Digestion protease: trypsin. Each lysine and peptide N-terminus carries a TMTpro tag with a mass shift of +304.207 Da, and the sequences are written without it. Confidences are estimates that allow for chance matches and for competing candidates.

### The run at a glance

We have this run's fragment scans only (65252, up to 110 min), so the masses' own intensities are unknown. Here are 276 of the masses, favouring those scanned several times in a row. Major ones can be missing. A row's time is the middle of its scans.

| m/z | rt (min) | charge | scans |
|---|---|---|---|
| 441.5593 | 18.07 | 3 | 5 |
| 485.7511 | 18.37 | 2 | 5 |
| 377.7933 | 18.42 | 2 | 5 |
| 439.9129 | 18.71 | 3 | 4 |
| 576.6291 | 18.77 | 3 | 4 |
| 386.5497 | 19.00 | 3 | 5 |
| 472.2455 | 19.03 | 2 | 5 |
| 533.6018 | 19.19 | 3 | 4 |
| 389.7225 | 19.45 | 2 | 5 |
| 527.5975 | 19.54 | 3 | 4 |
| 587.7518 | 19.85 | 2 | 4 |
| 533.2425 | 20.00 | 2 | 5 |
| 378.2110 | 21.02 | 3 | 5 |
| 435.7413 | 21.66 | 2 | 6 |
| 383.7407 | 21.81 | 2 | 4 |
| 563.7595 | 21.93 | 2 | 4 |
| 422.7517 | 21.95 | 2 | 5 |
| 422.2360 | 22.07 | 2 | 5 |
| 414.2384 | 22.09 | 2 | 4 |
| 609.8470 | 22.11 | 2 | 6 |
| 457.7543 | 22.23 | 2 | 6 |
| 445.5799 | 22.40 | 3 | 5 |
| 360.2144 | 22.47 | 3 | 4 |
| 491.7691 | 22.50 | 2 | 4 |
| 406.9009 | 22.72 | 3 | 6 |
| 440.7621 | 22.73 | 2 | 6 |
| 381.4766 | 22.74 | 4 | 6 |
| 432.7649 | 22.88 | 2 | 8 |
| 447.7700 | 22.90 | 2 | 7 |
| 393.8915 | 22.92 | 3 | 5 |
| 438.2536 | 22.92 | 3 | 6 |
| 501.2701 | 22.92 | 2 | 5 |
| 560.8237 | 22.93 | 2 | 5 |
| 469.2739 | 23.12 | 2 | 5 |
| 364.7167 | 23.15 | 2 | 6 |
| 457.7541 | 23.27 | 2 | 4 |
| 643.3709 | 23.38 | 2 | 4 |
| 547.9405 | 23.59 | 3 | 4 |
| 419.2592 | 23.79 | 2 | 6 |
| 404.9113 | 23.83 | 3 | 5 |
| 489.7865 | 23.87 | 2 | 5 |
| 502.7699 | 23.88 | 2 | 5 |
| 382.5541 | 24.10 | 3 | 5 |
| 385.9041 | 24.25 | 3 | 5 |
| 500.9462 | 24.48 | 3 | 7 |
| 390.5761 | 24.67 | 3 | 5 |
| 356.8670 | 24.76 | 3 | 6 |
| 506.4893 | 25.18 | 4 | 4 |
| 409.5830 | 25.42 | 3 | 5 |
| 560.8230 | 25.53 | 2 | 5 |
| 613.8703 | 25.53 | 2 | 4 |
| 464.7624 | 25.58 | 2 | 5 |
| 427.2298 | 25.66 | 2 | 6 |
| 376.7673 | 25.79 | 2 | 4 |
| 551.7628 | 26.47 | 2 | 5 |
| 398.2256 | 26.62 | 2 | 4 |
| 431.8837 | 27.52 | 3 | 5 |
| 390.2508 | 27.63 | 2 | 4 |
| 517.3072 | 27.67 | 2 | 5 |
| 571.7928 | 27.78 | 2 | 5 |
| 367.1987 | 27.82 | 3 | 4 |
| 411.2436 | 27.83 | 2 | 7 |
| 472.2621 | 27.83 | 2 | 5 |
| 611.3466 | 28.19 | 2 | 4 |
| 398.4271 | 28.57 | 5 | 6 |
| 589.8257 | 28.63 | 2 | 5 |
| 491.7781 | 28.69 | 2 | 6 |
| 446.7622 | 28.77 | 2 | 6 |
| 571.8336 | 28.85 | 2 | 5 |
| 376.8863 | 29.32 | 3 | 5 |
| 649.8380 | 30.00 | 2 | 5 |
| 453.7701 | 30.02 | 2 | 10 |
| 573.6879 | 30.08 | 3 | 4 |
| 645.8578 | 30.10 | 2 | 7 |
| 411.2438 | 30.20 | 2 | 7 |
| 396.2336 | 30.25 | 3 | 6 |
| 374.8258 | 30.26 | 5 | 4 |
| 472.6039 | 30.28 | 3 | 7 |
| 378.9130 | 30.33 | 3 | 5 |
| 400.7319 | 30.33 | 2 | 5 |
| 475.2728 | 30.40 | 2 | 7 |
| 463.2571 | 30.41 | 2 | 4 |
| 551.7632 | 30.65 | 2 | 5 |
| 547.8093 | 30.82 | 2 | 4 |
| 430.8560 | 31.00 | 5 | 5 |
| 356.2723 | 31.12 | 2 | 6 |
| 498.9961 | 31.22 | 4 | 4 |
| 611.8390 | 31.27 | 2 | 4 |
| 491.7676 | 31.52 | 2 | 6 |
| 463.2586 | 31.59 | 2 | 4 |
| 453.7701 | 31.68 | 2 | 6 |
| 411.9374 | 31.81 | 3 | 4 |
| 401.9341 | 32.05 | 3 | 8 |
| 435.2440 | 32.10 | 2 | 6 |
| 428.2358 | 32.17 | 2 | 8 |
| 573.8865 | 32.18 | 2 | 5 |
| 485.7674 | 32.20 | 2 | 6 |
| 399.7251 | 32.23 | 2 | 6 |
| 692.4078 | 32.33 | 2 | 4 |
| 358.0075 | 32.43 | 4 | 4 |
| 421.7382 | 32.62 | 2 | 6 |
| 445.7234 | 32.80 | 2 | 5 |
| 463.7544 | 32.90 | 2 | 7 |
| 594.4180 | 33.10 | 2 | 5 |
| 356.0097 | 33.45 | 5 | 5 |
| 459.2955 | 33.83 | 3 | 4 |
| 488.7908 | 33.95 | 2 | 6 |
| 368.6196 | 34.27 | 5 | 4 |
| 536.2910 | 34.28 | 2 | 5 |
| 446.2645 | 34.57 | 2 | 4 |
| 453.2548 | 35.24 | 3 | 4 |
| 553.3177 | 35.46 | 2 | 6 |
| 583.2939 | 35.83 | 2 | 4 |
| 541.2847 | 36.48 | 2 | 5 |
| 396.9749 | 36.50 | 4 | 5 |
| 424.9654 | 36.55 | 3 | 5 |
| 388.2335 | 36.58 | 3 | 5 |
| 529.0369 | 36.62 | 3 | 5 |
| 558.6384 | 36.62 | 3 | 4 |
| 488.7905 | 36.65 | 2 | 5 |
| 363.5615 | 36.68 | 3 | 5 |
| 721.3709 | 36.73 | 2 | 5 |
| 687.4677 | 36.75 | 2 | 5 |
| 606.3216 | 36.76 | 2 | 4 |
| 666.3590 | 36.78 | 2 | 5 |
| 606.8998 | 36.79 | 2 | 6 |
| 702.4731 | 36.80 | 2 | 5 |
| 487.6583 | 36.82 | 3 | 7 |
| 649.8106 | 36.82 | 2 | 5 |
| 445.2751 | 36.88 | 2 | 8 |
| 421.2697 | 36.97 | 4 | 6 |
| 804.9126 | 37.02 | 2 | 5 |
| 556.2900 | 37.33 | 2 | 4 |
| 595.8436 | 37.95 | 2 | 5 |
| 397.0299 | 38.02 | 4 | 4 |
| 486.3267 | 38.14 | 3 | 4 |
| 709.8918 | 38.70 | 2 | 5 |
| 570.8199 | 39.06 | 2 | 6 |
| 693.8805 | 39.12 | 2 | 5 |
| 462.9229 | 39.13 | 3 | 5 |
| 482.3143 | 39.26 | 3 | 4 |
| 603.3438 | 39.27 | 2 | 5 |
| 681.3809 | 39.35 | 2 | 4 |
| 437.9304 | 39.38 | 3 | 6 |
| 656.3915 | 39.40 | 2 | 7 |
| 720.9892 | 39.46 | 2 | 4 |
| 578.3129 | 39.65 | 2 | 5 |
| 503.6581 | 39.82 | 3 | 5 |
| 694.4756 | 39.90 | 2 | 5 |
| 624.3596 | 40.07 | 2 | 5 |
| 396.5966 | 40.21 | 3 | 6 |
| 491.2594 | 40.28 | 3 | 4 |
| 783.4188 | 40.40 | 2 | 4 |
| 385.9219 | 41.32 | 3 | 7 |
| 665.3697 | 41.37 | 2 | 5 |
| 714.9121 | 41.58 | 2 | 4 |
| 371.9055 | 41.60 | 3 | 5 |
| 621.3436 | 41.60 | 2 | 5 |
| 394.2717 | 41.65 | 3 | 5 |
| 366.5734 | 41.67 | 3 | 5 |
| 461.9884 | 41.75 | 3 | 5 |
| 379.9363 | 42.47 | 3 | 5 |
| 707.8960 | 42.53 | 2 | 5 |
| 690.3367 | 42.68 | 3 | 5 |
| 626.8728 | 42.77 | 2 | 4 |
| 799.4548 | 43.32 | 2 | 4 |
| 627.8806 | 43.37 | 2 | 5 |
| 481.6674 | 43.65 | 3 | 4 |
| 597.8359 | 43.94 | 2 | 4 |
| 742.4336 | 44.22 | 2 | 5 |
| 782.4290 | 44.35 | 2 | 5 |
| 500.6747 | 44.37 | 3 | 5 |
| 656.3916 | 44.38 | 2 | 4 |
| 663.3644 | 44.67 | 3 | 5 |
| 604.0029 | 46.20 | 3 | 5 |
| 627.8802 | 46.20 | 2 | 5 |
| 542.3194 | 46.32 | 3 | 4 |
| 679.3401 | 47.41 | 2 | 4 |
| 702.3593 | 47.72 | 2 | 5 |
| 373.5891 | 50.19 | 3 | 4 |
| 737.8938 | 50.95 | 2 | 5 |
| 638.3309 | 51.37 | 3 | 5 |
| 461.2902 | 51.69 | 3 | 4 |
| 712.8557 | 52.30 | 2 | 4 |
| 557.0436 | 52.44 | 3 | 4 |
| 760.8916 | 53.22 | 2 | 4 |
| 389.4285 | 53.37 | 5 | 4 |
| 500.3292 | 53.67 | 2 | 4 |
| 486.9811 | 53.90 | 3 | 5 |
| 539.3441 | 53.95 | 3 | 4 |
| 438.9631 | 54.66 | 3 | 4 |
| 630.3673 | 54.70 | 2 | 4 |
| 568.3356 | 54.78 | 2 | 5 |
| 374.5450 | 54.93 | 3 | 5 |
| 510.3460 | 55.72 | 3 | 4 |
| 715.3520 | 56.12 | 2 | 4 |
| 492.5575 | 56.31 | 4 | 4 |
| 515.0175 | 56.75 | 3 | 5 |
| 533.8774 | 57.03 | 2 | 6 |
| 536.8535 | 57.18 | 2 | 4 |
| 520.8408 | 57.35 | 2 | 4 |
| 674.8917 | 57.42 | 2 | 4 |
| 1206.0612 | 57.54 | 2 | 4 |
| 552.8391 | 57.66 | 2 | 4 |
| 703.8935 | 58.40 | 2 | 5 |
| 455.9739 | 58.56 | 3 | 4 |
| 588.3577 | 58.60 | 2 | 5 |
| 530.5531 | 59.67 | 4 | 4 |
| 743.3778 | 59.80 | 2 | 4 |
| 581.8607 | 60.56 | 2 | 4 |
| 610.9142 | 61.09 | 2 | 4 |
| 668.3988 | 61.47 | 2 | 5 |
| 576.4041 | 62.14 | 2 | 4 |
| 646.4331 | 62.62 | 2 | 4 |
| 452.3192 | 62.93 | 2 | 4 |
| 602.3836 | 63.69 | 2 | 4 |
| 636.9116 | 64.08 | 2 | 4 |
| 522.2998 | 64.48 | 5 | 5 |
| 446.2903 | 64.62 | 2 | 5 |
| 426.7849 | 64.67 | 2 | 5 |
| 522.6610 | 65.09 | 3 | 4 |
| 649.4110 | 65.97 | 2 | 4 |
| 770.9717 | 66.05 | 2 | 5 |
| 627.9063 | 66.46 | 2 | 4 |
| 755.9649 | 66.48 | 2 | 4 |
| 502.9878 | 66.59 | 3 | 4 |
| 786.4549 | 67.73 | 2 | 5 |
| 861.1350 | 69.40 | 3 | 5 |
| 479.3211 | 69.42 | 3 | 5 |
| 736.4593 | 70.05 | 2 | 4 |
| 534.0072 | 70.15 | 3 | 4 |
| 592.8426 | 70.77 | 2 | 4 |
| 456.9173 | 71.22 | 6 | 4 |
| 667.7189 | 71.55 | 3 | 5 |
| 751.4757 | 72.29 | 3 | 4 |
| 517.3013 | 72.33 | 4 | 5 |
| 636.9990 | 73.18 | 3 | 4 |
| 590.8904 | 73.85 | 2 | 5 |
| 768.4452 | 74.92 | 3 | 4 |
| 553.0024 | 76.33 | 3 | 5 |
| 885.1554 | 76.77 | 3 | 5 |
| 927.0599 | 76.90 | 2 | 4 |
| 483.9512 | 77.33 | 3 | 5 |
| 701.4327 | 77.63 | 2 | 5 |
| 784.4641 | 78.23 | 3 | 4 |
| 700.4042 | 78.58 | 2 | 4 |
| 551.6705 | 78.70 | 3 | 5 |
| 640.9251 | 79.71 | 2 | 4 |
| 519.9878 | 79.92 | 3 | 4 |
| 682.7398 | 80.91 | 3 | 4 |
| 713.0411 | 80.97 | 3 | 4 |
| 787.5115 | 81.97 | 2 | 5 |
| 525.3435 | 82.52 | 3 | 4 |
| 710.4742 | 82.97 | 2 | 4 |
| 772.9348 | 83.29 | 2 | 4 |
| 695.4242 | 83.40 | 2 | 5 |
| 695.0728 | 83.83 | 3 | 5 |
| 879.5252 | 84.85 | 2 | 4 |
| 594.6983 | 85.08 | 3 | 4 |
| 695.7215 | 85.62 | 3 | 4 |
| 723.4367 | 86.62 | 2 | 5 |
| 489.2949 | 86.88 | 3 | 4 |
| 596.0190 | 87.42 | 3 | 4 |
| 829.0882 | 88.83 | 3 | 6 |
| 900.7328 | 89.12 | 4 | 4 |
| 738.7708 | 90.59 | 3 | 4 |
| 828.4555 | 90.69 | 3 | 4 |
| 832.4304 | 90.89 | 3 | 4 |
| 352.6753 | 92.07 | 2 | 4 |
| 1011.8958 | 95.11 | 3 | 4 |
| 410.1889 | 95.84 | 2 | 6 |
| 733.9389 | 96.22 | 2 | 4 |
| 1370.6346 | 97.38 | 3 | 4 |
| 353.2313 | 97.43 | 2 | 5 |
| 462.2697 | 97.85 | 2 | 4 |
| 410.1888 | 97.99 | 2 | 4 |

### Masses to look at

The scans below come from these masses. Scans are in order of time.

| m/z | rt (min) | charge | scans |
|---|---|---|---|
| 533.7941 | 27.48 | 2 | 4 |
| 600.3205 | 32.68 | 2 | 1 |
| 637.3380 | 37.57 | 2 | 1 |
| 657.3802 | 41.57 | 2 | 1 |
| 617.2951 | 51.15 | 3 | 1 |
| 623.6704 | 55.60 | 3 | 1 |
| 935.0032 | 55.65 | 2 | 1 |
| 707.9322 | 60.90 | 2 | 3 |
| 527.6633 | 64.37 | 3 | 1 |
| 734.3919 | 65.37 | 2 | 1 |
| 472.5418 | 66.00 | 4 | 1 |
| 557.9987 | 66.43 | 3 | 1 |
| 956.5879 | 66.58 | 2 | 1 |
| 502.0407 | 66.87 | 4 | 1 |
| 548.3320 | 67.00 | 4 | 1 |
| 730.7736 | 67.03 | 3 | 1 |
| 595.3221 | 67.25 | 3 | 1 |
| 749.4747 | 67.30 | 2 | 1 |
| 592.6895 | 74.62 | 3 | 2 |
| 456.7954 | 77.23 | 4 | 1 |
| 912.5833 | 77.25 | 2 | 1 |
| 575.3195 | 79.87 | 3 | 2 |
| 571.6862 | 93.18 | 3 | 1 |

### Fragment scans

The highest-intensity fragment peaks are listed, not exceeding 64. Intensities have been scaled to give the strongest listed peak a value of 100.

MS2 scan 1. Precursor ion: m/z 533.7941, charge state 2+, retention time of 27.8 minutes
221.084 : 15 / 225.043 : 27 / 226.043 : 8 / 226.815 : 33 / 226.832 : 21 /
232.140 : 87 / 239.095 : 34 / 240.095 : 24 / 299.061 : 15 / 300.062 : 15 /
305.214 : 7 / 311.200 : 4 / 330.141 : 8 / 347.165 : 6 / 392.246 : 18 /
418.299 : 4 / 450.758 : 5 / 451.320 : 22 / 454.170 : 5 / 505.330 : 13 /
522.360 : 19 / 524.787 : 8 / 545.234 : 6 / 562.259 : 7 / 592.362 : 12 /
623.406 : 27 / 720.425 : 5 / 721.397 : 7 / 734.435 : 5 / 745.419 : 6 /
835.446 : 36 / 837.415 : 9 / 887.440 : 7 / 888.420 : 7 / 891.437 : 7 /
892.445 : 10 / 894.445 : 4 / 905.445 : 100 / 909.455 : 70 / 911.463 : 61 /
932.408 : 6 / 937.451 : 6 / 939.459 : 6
Proposed sequence: SLSGADGR (confidence 0.95)
Identified fragments: 232.140 = y2 | 347.165 = y3 | 562.259 = y6 | 392.246 = b1 | 505.330 = b2 | 592.362 = b3 | 720.425 = b5 | 835.446 = b6 | 330.141 = y3-NH3 | 545.234 = y6-NH3 | 524.787 = precursor-H2O 2+ | 305.214 = cleaved tag

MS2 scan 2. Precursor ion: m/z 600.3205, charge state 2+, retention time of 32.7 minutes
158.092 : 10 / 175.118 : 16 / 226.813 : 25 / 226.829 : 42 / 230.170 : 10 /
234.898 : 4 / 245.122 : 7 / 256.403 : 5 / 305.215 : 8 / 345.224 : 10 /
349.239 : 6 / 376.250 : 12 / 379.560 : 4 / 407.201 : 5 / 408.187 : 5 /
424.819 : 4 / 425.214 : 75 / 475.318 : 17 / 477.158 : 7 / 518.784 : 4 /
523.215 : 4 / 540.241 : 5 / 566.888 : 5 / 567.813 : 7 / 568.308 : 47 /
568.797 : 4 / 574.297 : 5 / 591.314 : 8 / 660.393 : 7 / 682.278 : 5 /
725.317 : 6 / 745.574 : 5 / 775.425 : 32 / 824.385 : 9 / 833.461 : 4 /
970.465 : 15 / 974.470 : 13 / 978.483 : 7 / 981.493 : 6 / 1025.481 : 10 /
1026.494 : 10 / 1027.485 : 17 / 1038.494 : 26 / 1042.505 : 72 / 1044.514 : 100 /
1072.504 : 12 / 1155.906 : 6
Proposed sequence: AVGQDYSR (confidence 0.99)
Identified fragments: 175.118 = y1 | 425.214 = y3 | 540.241 = y4 | 725.317 = y6 | 824.385 = y7 | 376.250 = b1 | 475.318 = b2 | 660.393 = b4 | 775.425 = b5 | 158.092 = y1-NH3 | 245.122 = y2-NH3 | 407.201 = y3-H2O | 408.187 = y3-NH3 | 523.215 = y4-NH3 | 591.314 = precursor-H2O 2+ | 305.215 = cleaved tag

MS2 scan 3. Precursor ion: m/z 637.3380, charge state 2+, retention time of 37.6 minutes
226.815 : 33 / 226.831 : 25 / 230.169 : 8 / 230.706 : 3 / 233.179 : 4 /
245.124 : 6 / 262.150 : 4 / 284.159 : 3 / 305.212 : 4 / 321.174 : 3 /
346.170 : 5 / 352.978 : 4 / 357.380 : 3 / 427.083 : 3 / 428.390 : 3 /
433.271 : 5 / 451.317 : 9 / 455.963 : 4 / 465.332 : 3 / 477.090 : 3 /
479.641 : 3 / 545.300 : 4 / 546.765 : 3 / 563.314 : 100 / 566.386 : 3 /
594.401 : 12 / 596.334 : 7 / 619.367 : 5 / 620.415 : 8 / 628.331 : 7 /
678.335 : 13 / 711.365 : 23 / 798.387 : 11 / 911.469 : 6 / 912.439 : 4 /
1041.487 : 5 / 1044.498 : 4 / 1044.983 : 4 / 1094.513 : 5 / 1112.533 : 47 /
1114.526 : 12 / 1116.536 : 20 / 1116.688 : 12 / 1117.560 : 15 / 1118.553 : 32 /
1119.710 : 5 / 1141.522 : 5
Proposed sequence: GAYN(+0.98)SITSR (confidence 0.99)
Identified fragments: 262.150 = y2 | 563.314 = y5 | 678.335 = y6 | 912.439 = y8 | 433.271 = b2 | 596.334 = b3 | 711.365 = b4 | 798.387 = b5 | 911.469 = b6 | 245.124 = y2-NH3 | 346.170 = y3-NH3 | 545.300 = y5-H2O | 628.331 = precursor-H2O 2+ | 305.212 = cleaved tag

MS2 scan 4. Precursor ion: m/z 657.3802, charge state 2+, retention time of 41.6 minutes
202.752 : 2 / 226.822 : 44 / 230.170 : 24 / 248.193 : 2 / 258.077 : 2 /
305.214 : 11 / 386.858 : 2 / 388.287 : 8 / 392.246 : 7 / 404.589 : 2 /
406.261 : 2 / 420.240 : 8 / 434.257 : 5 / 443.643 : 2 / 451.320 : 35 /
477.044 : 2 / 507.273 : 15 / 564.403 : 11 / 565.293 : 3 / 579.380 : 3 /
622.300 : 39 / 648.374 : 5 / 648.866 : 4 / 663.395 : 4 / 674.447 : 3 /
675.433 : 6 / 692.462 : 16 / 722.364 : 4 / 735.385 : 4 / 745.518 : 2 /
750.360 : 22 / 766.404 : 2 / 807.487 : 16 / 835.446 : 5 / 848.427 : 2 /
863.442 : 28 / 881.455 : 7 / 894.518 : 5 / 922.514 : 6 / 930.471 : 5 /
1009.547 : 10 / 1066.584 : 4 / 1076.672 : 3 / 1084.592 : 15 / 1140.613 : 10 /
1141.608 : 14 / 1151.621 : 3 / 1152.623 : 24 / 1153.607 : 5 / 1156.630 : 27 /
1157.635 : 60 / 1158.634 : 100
Proposed sequence: N(+0.98)SDGALK (confidence 0.75)
Identified fragments: 451.320 = y1 | 564.403 = y2 | 692.462 = y4 | 807.487 = y5 | 894.518 = y6 | 420.240 = b1 | 507.273 = b2 | 622.300 = b3 | 750.360 = b5 | 863.442 = b6 | 674.447 = y4-H2O | 675.433 = y4-NH3 | 392.246 = a1 | 722.364 = a5 | 835.446 = a6 | 648.374 = precursor-H2O 2+ | 648.866 = precursor-NH3 2+ | 305.214 = cleaved tag

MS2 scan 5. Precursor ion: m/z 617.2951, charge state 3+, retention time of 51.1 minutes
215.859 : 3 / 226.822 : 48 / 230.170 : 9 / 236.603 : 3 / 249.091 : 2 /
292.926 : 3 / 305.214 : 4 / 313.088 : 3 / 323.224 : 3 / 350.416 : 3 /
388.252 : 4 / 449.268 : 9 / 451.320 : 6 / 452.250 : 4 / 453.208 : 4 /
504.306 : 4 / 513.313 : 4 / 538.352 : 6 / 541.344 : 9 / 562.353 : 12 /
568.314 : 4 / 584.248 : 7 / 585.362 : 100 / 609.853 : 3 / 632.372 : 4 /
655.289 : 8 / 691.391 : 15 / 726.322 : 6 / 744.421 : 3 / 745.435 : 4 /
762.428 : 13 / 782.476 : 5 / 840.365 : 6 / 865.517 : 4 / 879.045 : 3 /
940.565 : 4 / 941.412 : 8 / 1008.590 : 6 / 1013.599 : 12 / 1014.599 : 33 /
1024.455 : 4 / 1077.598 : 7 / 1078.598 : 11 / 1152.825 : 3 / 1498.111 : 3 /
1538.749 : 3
Proposed sequence: GSIEAM(+15.99)TNAAMYDR (confidence 0.99)
Identified fragments: 453.208 = y3 | 584.248 = y4 | 655.289 = y5 | 726.322 = y6 | 840.365 = y7 | 941.412 = y8 | 449.268 = b2 | 562.353 = b3 | 691.391 = b4 | 762.428 = b5 | 1024.455 = y9-CH4SO | 744.421 = b5-H2O | 305.214 = cleaved tag

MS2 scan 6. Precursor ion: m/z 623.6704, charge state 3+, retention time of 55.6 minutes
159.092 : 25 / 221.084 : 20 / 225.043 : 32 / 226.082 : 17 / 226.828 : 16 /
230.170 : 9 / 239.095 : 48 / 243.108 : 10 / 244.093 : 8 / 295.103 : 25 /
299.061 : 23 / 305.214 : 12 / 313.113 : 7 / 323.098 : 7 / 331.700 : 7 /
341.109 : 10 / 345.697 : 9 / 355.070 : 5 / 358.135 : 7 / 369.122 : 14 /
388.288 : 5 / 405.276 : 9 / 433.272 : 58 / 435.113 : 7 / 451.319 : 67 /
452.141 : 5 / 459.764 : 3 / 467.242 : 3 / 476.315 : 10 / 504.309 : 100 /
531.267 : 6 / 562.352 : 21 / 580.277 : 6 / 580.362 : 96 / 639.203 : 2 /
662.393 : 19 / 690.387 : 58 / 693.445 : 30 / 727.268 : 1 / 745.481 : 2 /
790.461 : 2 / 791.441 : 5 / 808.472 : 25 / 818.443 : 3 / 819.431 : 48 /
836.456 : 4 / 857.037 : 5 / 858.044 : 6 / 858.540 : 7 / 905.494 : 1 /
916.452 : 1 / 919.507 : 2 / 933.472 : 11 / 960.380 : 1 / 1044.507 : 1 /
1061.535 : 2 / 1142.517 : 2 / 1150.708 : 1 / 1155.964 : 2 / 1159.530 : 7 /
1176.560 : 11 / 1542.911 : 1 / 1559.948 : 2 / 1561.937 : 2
Proposed sequence: QAWENQDIEK (confidence 0.99)
Identified fragments: 451.319 = y1 | 580.362 = y2 | 693.445 = y3 | 808.472 = y4 | 433.272 = b1 | 504.309 = b2 | 690.387 = b3 | 819.431 = b4 | 933.472 = b5 | 1061.535 = b6 | 1176.560 = b7 | 562.352 = y2-H2O | 790.461 = y4-H2O | 791.441 = y4-NH3 | 919.507 = y5-NH3 | 459.764 = y5-H2O 2+ | 916.452 = b5-NH3 | 1044.507 = b6-NH3 | 1159.530 = b7-NH3 | 405.276 = a1 | 476.315 = a2 | 662.393 = a3 | 226.082 = EN-H2O internal | 243.108 = NQ internal | 244.093 = EN internal | 358.135 = NQD internal | 159.092 = Imm-W | 305.214 = cleaved tag

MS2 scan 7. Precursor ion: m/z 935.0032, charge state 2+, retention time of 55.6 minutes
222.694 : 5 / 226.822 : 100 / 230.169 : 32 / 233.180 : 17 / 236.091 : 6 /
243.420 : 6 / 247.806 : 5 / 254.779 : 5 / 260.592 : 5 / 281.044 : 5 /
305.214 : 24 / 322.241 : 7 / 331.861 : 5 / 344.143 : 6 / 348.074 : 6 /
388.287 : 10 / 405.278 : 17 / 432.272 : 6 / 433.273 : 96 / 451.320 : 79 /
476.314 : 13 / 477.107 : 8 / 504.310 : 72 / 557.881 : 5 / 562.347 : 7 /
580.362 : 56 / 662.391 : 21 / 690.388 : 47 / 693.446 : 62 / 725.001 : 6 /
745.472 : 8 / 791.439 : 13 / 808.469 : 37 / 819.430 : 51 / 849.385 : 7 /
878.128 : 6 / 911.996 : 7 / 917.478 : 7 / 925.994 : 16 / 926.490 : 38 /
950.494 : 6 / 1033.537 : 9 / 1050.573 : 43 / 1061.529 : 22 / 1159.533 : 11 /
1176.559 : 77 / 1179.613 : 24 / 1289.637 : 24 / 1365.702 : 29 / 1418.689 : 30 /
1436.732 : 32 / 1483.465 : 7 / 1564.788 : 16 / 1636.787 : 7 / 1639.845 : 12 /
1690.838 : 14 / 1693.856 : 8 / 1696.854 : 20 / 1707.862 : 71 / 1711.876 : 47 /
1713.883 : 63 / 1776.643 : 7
The same neutral mass as scan 6, at another charge and at about the same time. The peaks in common include that scan's b3, b4, b6, b7, y1, y2, y3 and y4.
Proposed sequence: QAWENQDIEK (confidence 0.99)
Identified fragments: 451.320 = y1 | 580.362 = y2 | 693.446 = y3 | 808.469 = y4 | 1050.573 = y6 | 1179.613 = y7 | 1365.702 = y8 | 1436.732 = y9 | 433.273 = b1 | 504.310 = b2 | 690.388 = b3 | 819.430 = b4 | 1061.529 = b6 | 1176.559 = b7 | 1289.637 = b8 | 1418.689 = b9 | 562.347 = y2-H2O | 791.439 = y4-NH3 | 1159.533 = b7-NH3 | 405.278 = a1 | 476.314 = a2 | 662.391 = a3 | 1033.537 = a6 | 925.994 = precursor-H2O 2+ | 926.490 = precursor-NH3 2+ | 305.214 = cleaved tag

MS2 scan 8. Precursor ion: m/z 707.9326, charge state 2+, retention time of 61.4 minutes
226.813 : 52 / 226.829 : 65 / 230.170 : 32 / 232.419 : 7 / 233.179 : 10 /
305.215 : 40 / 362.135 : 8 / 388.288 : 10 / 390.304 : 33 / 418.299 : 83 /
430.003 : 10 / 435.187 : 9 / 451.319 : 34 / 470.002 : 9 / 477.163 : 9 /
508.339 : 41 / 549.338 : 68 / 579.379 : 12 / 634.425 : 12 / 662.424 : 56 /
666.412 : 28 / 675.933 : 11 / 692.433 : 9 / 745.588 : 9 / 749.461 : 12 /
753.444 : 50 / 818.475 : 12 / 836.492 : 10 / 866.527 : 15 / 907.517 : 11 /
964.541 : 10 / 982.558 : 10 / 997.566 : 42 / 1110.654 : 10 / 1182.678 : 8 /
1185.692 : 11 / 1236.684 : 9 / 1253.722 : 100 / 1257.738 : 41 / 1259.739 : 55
Proposed sequence: IMISSAGK (confidence 0.99)
Identified fragments: 451.319 = y1 | 508.339 = y2 | 579.379 = y3 | 666.412 = y4 | 753.444 = y5 | 866.527 = y6 | 997.566 = y7 | 418.299 = b1 | 549.338 = b2 | 662.424 = b3 | 749.461 = b4 | 836.492 = b5 | 907.517 = b6 | 964.541 = b7 | 818.475 = b5-H2O | 390.304 = a1 | 634.425 = a3 | 305.215 = cleaved tag

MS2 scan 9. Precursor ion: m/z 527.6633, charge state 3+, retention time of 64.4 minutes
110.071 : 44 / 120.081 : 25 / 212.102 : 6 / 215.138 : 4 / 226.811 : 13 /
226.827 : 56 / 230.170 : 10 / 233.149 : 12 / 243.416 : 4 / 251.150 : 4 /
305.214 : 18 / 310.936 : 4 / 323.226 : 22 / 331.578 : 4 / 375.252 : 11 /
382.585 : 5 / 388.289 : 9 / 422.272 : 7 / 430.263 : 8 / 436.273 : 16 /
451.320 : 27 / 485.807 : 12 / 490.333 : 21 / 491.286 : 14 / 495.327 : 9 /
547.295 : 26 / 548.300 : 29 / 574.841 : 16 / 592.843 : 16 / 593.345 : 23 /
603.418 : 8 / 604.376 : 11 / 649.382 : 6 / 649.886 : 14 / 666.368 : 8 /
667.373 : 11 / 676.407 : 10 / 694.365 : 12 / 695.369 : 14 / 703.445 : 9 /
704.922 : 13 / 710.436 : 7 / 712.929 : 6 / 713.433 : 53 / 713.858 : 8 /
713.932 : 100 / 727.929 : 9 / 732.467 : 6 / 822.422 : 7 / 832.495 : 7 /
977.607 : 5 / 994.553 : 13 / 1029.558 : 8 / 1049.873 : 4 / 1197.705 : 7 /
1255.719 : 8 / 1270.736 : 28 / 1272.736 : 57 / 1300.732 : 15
Proposed sequence: WIVEAARK (confidence 0.90)
Identified fragments: 451.320 = y1 | 375.252 = y4 2+ | 977.607 = y6 | 491.286 = b1 | 604.376 = b2 | 703.445 = b3 | 832.495 = b4 | 732.467 = y4-NH3 | 305.214 = cleaved tag

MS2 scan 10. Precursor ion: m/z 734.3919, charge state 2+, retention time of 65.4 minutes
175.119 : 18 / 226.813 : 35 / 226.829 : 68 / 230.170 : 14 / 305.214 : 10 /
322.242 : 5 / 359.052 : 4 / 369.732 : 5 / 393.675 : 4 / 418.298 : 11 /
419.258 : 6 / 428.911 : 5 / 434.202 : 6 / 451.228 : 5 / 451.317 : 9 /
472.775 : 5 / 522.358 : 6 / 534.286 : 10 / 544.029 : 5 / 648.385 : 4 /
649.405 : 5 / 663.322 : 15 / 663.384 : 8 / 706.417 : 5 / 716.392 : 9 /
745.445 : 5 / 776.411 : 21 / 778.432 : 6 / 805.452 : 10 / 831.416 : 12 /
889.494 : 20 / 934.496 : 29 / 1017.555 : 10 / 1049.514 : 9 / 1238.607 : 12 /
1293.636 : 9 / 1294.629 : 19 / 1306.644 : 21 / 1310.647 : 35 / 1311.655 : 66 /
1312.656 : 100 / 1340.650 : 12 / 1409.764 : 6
Proposed sequence: NDELLQFER (confidence 0.99)
Identified fragments: 175.119 = y1 | 451.228 = y3 | 805.452 = y6 | 934.496 = y7 | 1049.514 = y8 | 419.258 = b1 | 534.286 = b2 | 663.322 = b3 | 776.411 = b4 | 889.494 = b5 | 1017.555 = b6 | 434.202 = y3-NH3 | 305.214 = cleaved tag

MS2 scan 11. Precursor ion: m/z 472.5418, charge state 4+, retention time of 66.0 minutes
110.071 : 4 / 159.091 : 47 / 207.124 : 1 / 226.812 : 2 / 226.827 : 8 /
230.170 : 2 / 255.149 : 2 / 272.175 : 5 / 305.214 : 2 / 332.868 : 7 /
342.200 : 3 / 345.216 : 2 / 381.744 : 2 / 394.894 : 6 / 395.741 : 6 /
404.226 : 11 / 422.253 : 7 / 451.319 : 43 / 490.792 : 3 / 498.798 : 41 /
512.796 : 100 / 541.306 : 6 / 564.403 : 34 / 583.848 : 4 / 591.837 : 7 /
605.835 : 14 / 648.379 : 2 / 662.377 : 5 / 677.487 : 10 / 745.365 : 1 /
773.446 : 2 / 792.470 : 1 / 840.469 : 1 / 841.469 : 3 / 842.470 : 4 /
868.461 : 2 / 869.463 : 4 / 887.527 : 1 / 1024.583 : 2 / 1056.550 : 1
Proposed sequence: IDRTPHWLIK (confidence 0.99)
Identified fragments: 451.319 = y1 | 564.403 = y2 | 677.487 = y3 | 345.216 = b3 2+ | 395.741 = b4 2+ | 887.527 = b5 | 1024.583 = b6 | 512.796 = b6 2+ | 342.200 = b6 3+ | 605.835 = b7 2+ | 404.226 = b7 3+ | 662.377 = b8 2+ | 773.446 = b4-NH3 | 110.071 = Imm-H | 159.091 = Imm-W | 305.214 = cleaved tag

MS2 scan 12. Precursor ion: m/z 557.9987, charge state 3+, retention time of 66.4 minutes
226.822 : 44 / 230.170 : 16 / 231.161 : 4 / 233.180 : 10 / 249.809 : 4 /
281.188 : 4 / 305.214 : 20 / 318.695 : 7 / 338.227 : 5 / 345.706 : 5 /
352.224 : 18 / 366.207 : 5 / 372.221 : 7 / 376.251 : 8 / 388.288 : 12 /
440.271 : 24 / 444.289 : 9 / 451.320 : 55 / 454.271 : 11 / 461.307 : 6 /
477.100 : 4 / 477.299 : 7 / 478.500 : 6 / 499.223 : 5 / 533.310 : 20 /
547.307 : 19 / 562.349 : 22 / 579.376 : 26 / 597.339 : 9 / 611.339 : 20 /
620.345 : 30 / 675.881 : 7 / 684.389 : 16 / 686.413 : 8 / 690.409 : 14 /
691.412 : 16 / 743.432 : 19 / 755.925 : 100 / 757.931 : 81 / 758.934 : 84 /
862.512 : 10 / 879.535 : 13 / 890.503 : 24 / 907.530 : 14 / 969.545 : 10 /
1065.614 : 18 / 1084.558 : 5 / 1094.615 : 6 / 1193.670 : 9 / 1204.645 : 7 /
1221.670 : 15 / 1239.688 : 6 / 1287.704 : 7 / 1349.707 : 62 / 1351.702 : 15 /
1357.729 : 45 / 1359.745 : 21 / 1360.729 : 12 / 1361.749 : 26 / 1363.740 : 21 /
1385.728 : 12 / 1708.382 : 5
Proposed sequence: RLEGFWQK (confidence 0.98)
Identified fragments: 451.320 = y1 | 579.376 = y2 | 969.545 = y5 | 231.161 = b1 2+ | 352.224 = b3 2+ | 907.530 = b5 | 454.271 = b5 2+ | 547.307 = b6 2+ | 1221.670 = b7 | 611.339 = b7 2+ | 562.349 = y2-NH3 | 1193.670 = y7-H2O | 597.339 = y7-H2O 2+ | 686.413 = b3-NH3 | 743.432 = b4-NH3 | 372.221 = b4-NH3 2+ | 890.503 = b5-NH3 | 1204.645 = b7-NH3 | 879.535 = a5 | 305.214 = cleaved tag

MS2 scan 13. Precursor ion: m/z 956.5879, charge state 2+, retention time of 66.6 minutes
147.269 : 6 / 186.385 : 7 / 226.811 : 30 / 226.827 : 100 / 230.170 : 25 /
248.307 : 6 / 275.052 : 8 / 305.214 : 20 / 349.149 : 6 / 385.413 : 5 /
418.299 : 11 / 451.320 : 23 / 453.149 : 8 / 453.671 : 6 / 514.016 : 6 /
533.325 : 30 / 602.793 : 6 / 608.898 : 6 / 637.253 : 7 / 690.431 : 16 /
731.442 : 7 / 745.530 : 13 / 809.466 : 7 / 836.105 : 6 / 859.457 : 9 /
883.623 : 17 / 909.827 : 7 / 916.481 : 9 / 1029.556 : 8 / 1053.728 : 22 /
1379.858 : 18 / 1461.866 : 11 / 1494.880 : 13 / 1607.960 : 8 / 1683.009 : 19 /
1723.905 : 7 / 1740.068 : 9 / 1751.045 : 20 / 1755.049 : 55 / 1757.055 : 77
Proposed sequence: LDYYGLKK (confidence 0.99)
Identified fragments: 451.320 = y1 | 883.623 = y2 | 1053.728 = y4 | 608.898 = y5 2+ | 1379.858 = y6 | 690.431 = y6 2+ | 1494.880 = y7 | 418.299 = b1 | 533.325 = b2 | 859.457 = b4 | 916.481 = b5 | 1029.556 = b6 | 1461.866 = b7 | 731.442 = b7 2+ | 305.214 = cleaved tag

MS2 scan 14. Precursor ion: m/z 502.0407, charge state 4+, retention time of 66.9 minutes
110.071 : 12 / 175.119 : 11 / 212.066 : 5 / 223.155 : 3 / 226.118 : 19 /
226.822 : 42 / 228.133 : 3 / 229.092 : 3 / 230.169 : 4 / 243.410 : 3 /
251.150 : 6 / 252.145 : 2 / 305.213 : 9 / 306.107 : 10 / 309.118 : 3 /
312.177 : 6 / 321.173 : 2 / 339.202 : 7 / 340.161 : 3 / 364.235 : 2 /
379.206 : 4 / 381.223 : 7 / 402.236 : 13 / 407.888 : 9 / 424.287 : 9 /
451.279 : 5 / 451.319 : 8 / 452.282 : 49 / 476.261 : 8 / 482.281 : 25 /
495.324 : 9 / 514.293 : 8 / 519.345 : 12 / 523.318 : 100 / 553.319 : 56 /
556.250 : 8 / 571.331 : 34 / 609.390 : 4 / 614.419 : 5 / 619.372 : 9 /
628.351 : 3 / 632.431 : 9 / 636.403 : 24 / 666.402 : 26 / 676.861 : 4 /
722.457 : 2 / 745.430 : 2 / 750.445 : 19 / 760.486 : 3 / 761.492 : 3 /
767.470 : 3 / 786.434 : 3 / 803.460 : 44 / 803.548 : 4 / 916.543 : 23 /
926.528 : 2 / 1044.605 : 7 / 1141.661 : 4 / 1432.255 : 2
Proposed sequence: FALNNPQIHIAGLHR (confidence 0.99)
Identified fragments: 175.119 = y1 | 312.177 = y2 | 482.281 = y4 | 553.319 = y5 | 666.402 = y6 | 803.460 = y7 | 402.236 = y7 2+ | 916.543 = y8 | 1044.605 = y9 | 1141.661 = y10 | 571.331 = y10 2+ | 381.223 = y10 3+ | 628.351 = y11 2+ | 452.282 = b1 | 523.318 = b2 | 636.403 = b3 | 750.445 = b4 | 786.434 = y7-NH3 | 514.293 = y9-NH3 2+ | 676.861 = y12-NH3 2+ | 424.287 = a1 | 495.324 = a2 | 223.155 = IH-CO internal | 226.118 = PQ internal | 228.133 = LN internal | 229.092 = NN internal | 251.150 = IH internal | 339.202 = PQI internal | 340.161 = NPQ internal | 364.235 = IHI internal | 379.206 = QIH internal | 476.261 = PQIH internal | 110.071 = Imm-H | 305.213 = cleaved tag

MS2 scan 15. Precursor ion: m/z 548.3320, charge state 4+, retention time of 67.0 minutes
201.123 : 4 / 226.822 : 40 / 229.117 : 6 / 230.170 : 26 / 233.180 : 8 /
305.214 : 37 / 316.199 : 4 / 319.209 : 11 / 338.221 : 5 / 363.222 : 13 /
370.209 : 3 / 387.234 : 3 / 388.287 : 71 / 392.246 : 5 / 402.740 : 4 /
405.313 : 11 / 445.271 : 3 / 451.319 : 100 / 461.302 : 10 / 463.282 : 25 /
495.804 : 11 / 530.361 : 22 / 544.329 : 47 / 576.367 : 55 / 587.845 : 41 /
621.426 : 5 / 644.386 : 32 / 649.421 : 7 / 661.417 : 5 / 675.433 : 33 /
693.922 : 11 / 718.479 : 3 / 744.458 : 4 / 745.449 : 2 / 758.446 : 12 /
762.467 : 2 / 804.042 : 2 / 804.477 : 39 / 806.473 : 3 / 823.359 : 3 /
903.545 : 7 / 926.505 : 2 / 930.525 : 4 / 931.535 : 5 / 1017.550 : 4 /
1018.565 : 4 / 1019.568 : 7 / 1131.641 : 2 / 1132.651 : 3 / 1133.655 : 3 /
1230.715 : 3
Proposed sequence: SAIVEVLSPGQRPTK (confidence 0.99)
Identified fragments: 451.319 = y1 | 649.421 = y3 | 495.804 = y6 2+ | 544.329 = y7 2+ | 363.222 = y7 3+ | 587.845 = y8 2+ | 644.386 = y9 2+ | 693.922 = y10 2+ | 758.446 = y11 2+ | 392.246 = b1 | 463.282 = b2 | 576.367 = b3 | 675.433 = b4 | 804.477 = b5 | 903.545 = b6 | 445.271 = b2-H2O | 201.123 = LS internal | 229.117 = VE internal | 305.214 = cleaved tag

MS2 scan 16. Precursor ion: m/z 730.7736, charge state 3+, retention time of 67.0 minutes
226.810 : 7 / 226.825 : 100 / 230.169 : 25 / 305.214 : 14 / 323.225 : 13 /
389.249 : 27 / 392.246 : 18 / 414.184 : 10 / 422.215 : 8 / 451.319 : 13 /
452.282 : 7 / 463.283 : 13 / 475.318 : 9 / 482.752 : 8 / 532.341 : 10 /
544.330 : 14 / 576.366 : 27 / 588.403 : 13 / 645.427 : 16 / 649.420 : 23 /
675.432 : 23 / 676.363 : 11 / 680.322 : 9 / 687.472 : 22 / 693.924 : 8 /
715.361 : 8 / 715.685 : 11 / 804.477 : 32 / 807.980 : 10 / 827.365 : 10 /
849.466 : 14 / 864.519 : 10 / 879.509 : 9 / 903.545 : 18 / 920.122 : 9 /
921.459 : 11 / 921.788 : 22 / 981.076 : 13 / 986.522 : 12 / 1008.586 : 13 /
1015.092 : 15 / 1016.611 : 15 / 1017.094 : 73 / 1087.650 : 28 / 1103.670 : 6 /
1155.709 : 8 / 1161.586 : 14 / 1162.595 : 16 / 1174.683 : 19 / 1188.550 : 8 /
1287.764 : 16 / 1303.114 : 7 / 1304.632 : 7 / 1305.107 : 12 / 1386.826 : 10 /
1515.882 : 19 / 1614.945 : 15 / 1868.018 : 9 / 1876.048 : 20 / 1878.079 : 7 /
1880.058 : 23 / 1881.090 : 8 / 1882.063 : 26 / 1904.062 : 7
The same neutral mass as scan 15, at another charge and at about the same time. Shared peaks include scan 15's b3, b4, b5, b6, y1, y3, y7 2+ and y10 2+.
Proposed sequence: SAIVEVLSPGQRPTK (confidence 0.99)
Identified fragments: 451.319 = y1 | 649.420 = y3 | 1087.650 = y7 | 544.330 = y7 2+ | 1174.683 = y8 | 1287.764 = y9 | 1386.826 = y10 | 693.924 = y10 2+ | 1515.882 = y11 | 1614.945 = y12 | 807.980 = y12 2+ | 864.519 = y13 2+ | 392.246 = b1 | 463.283 = b2 | 576.366 = b3 | 675.432 = b4 | 804.477 = b5 | 903.545 = b6 | 1103.670 = b8 | 305.214 = cleaved tag

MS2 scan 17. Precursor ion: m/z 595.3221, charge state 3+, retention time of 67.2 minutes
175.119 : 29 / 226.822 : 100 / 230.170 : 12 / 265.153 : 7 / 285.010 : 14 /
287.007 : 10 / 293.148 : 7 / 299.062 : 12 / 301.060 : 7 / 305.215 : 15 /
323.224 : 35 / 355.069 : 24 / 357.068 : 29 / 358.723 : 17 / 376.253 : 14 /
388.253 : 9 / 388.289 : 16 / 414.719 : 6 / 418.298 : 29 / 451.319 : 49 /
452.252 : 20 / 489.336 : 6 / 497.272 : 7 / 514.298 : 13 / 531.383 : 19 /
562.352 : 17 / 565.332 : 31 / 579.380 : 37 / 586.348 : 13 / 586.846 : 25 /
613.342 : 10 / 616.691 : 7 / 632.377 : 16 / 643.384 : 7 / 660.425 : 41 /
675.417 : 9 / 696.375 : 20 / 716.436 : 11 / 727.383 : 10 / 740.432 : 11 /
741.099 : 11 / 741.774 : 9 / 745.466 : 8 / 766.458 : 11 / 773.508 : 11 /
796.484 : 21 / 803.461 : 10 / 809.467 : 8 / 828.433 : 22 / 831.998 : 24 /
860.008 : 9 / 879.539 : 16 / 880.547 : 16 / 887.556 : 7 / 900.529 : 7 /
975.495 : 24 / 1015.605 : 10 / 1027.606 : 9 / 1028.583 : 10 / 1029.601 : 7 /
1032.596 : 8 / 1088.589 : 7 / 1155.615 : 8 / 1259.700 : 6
Proposed sequence: M(+15.99)IMLFTNSHTIR (confidence 0.99)
Identified fragments: 175.119 = y1 | 613.342 = y5 | 727.383 = y6 | 828.433 = y7 | 414.719 = y7 2+ | 975.495 = y8 | 1088.589 = y9 | 452.252 = b1 | 565.332 = b2 | 696.375 = b3 | 809.467 = b4 | 632.377 = b3-CH4SO | 745.466 = b4-CH4SO | 305.215 = cleaved tag

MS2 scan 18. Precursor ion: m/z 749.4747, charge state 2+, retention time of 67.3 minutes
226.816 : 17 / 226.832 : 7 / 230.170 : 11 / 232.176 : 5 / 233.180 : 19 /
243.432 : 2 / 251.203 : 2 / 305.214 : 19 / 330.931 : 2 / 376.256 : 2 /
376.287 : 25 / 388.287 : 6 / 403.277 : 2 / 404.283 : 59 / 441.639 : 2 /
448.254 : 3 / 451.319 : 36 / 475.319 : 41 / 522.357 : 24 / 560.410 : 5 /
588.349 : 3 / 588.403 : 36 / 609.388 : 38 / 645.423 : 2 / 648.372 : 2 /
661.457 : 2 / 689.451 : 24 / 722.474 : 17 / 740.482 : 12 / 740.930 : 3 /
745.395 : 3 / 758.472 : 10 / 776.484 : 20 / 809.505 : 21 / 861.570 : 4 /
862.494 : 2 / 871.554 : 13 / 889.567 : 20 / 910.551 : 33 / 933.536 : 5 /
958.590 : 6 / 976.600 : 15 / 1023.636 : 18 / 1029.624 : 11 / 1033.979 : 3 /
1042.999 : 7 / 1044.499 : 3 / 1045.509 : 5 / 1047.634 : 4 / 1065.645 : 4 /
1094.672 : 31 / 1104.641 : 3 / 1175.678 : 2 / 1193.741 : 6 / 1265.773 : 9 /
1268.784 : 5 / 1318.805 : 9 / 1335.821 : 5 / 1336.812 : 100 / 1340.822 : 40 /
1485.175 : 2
Proposed sequence: VALTSLSAK (confidence 0.99)
Identified fragments: 451.319 = y1 | 522.357 = y2 | 609.388 = y3 | 722.474 = y4 | 809.505 = y5 | 910.551 = y6 | 1023.636 = y7 | 1094.672 = y8 | 404.283 = b1 | 475.319 = b2 | 588.403 = b3 | 689.451 = b4 | 776.484 = b5 | 889.567 = b6 | 976.600 = b7 | 1047.634 = b8 | 758.472 = b5-H2O | 871.554 = b6-H2O | 958.590 = b7-H2O | 1029.624 = b8-H2O | 376.287 = a1 | 560.410 = a3 | 661.457 = a4 | 861.570 = a6 | 305.214 = cleaved tag

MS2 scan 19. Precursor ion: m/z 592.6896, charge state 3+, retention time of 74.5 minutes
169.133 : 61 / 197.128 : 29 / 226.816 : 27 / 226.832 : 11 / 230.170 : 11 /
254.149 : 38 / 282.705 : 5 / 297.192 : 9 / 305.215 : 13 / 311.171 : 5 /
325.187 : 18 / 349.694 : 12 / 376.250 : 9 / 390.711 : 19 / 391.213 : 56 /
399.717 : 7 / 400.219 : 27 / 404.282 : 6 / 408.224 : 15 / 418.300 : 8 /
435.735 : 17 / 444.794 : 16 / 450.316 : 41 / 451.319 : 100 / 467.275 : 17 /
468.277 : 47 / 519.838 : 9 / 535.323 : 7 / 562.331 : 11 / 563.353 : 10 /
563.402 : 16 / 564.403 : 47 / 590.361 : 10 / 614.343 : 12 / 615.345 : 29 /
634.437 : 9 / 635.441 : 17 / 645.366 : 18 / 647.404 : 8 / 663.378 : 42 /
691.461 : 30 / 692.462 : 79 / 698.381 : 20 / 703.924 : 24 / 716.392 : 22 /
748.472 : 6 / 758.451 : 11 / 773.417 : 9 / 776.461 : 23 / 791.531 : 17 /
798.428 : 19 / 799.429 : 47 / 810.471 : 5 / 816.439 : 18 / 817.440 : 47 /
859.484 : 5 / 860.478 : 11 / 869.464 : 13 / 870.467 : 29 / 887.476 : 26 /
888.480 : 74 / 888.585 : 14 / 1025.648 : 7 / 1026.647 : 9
Proposed sequence: YFTTAPVGAIK (confidence 0.99)
Identified fragments: 451.319 = y1 | 564.403 = y2 | 282.705 = y2 2+ | 635.441 = y3 | 692.462 = y4 | 791.531 = y5 | 888.585 = y6 | 444.794 = y6 2+ | 468.277 = b1 | 615.345 = b2 | 716.392 = b3 | 817.440 = b4 | 888.480 = b5 | 698.381 = b3-H2O | 799.429 = b4-H2O | 870.467 = b5-H2O | 860.478 = a5 | 169.133 = PV-CO internal | 197.128 = PV internal | 254.149 = PVG internal | 325.187 = APVG internal | 305.215 = cleaved tag

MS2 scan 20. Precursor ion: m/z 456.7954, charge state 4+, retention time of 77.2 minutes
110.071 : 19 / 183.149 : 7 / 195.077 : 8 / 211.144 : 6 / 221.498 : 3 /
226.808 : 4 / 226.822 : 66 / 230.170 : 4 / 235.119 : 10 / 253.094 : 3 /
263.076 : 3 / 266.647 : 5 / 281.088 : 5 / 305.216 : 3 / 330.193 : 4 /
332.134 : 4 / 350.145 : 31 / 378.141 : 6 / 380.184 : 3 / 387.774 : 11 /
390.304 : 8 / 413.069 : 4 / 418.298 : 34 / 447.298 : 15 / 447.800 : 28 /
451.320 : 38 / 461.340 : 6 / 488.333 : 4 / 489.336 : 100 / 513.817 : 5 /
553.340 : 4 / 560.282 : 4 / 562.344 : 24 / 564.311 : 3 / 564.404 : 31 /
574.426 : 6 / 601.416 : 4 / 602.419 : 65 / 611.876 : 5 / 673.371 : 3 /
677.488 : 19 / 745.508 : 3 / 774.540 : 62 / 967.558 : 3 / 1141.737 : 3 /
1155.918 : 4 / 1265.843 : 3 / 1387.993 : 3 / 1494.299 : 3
Proposed sequence: LAIVPDHPLLK (confidence 0.99)
Identified fragments: 451.320 = y1 | 564.404 = y2 | 677.488 = y3 | 774.540 = y4 | 387.774 = y4 2+ | 513.817 = y6 2+ | 562.344 = y7 2+ | 611.876 = y8 2+ | 418.298 = b1 | 489.336 = b2 | 602.419 = b3 | 553.340 = y7-H2O 2+ | 390.304 = a1 | 461.340 = a2 | 574.426 = a3 | 183.149 = PL-CO internal | 211.144 = PL internal | 235.119 = HP internal | 253.094 = DH internal | 350.145 = PDH internal | 560.282 = PDHPL internal | 673.371 = PDHPLL internal | 110.071 = Imm-H | 305.216 = cleaved tag

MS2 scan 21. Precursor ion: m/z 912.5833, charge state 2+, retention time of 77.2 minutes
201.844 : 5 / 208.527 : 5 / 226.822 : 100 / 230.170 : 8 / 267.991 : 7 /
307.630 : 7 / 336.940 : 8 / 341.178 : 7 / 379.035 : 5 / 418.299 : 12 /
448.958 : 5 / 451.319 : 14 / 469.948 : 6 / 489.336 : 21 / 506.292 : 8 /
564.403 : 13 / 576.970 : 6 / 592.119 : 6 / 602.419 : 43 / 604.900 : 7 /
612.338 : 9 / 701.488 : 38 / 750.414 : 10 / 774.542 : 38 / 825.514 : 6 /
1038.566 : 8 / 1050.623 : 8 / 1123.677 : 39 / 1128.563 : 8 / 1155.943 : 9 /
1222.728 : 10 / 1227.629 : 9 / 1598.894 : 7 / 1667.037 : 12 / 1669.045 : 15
The same neutral mass as scan 20, at another charge and at about the same time. Recurring here: scan 20's b1, b2, b3, y1, y2 and y4.
Proposed sequence: LAIVPDHPLLK (confidence 0.99)
Identified fragments: 451.319 = y1 | 564.403 = y2 | 774.542 = y4 | 1123.677 = y7 | 418.299 = b1 | 489.336 = b2 | 602.419 = b3 | 701.488 = b4 | 1050.623 = b7
Probably co-isolated: NSLMSYQVFK, charge 2, m/z 913.01; its peaks: 506.292 = b2 | 750.414 = b4 | 825.514 = y4 | 1128.563 = b7 | 1227.629 = b8

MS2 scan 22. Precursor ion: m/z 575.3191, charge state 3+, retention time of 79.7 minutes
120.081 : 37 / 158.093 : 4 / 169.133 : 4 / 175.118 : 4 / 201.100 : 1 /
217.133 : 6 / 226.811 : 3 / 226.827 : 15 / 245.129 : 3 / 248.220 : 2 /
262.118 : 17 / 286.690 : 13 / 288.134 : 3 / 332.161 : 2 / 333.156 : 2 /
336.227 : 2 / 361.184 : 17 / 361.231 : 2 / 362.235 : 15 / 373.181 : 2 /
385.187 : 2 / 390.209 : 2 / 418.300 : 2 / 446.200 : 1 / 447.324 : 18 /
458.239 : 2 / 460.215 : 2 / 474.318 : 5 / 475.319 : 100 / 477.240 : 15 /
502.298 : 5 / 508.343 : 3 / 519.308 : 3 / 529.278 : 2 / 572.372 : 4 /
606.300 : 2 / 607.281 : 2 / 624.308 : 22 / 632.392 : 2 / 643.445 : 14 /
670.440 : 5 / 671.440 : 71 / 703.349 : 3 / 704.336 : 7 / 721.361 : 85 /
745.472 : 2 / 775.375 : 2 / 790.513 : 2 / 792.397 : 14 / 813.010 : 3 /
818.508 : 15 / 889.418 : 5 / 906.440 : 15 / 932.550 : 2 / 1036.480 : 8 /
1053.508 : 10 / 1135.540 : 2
Proposed sequence: GIPVFNAPFSNTR (confidence 0.99)
Identified fragments: 175.118 = y1 | 390.209 = y3 | 477.240 = y4 | 624.308 = y5 | 721.361 = y6 | 361.184 = y6 2+ | 792.397 = y7 | 906.440 = y8 | 1053.508 = y9 | 362.235 = b1 | 475.319 = b2 | 572.372 = b3 | 671.440 = b4 | 818.508 = b5 | 932.550 = b6 | 158.093 = y1-NH3 | 373.181 = y3-NH3 | 460.215 = y4-NH3 | 606.300 = y5-H2O | 607.281 = y5-NH3 | 703.349 = y6-H2O | 704.336 = y6-NH3 | 775.375 = y7-NH3 | 889.418 = y8-NH3 | 1036.480 = y9-NH3 | 1135.540 = y10-NH3 | 447.324 = a2 | 643.445 = a4 | 790.513 = a5 | 217.133 = PF-CO internal | 245.129 = PF internal | 262.118 = FN internal | 332.161 = PFS internal | 333.156 = FNA internal | 446.200 = PFSN internal | 458.239 = PVFN internal | 529.278 = PVFNA internal | 120.081 = Imm-F

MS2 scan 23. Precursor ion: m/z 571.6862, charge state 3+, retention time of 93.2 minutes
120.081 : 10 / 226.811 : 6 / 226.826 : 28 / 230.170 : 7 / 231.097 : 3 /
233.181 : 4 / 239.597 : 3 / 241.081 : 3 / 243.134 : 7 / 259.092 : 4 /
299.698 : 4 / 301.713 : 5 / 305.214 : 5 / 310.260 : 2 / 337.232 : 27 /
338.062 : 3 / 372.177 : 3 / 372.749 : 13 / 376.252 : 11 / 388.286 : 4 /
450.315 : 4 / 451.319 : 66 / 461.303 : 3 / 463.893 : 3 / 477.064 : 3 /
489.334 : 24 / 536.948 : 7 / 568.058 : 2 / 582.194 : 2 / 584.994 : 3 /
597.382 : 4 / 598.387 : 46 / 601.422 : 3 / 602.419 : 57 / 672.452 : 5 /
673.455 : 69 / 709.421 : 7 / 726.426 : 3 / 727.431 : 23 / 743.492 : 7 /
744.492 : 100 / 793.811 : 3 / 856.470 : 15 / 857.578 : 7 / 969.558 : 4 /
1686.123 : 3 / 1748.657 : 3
Proposed sequence: ALLAALEEFK (confidence 0.99)
Identified fragments: 451.319 = y1 | 598.387 = y2 | 299.698 = y2 2+ | 727.431 = y3 | 856.470 = y4 | 969.558 = y5 | 376.252 = b1 | 489.334 = b2 | 602.419 = b3 | 673.455 = b4 | 744.492 = b5 | 857.578 = b6 | 709.421 = y3-H2O | 231.097 = EE-CO internal | 241.081 = EE-H2O internal | 243.134 = LE internal | 259.092 = EE internal | 372.177 = LEE internal | 120.081 = Imm-F | 305.214 = cleaved tag

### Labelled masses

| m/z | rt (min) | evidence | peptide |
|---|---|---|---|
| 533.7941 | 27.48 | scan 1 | SLSGADGR |
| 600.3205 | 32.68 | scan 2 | AVGQDYSR |
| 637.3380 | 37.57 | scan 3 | GAYN(+0.98)SITSR |
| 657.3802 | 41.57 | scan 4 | N(+0.98)SDGALK (uncertain) |
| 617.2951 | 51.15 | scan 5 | GSIEAM(+15.99)TNAAMYDR |
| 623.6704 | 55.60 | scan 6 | QAWENQDIEK |
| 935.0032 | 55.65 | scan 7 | QAWENQDIEK |
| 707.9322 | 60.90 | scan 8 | IMISSAGK |
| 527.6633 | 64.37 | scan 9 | WIVEAARK |
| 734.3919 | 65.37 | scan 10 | NDELLQFER |
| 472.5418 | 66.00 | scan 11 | IDRTPHWLIK |
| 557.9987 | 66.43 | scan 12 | RLEGFWQK |
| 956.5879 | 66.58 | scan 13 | LDYYGLKK |
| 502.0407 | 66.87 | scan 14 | FALNNPQIHIAGLHR |
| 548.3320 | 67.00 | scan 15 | SAIVEVLSPGQRPTK |
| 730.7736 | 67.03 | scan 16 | SAIVEVLSPGQRPTK |
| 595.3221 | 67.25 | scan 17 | M(+15.99)IMLFTNSHTIR |
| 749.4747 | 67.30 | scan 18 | VALTSLSAK |
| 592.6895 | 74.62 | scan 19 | YFTTAPVGAIK |
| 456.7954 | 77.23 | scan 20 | LAIVPDHPLLK |
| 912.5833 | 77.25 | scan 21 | LAIVPDHPLLK |
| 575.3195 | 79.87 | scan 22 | GIPVFNAPFSNTR |
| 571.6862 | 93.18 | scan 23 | ALLAALEEFK |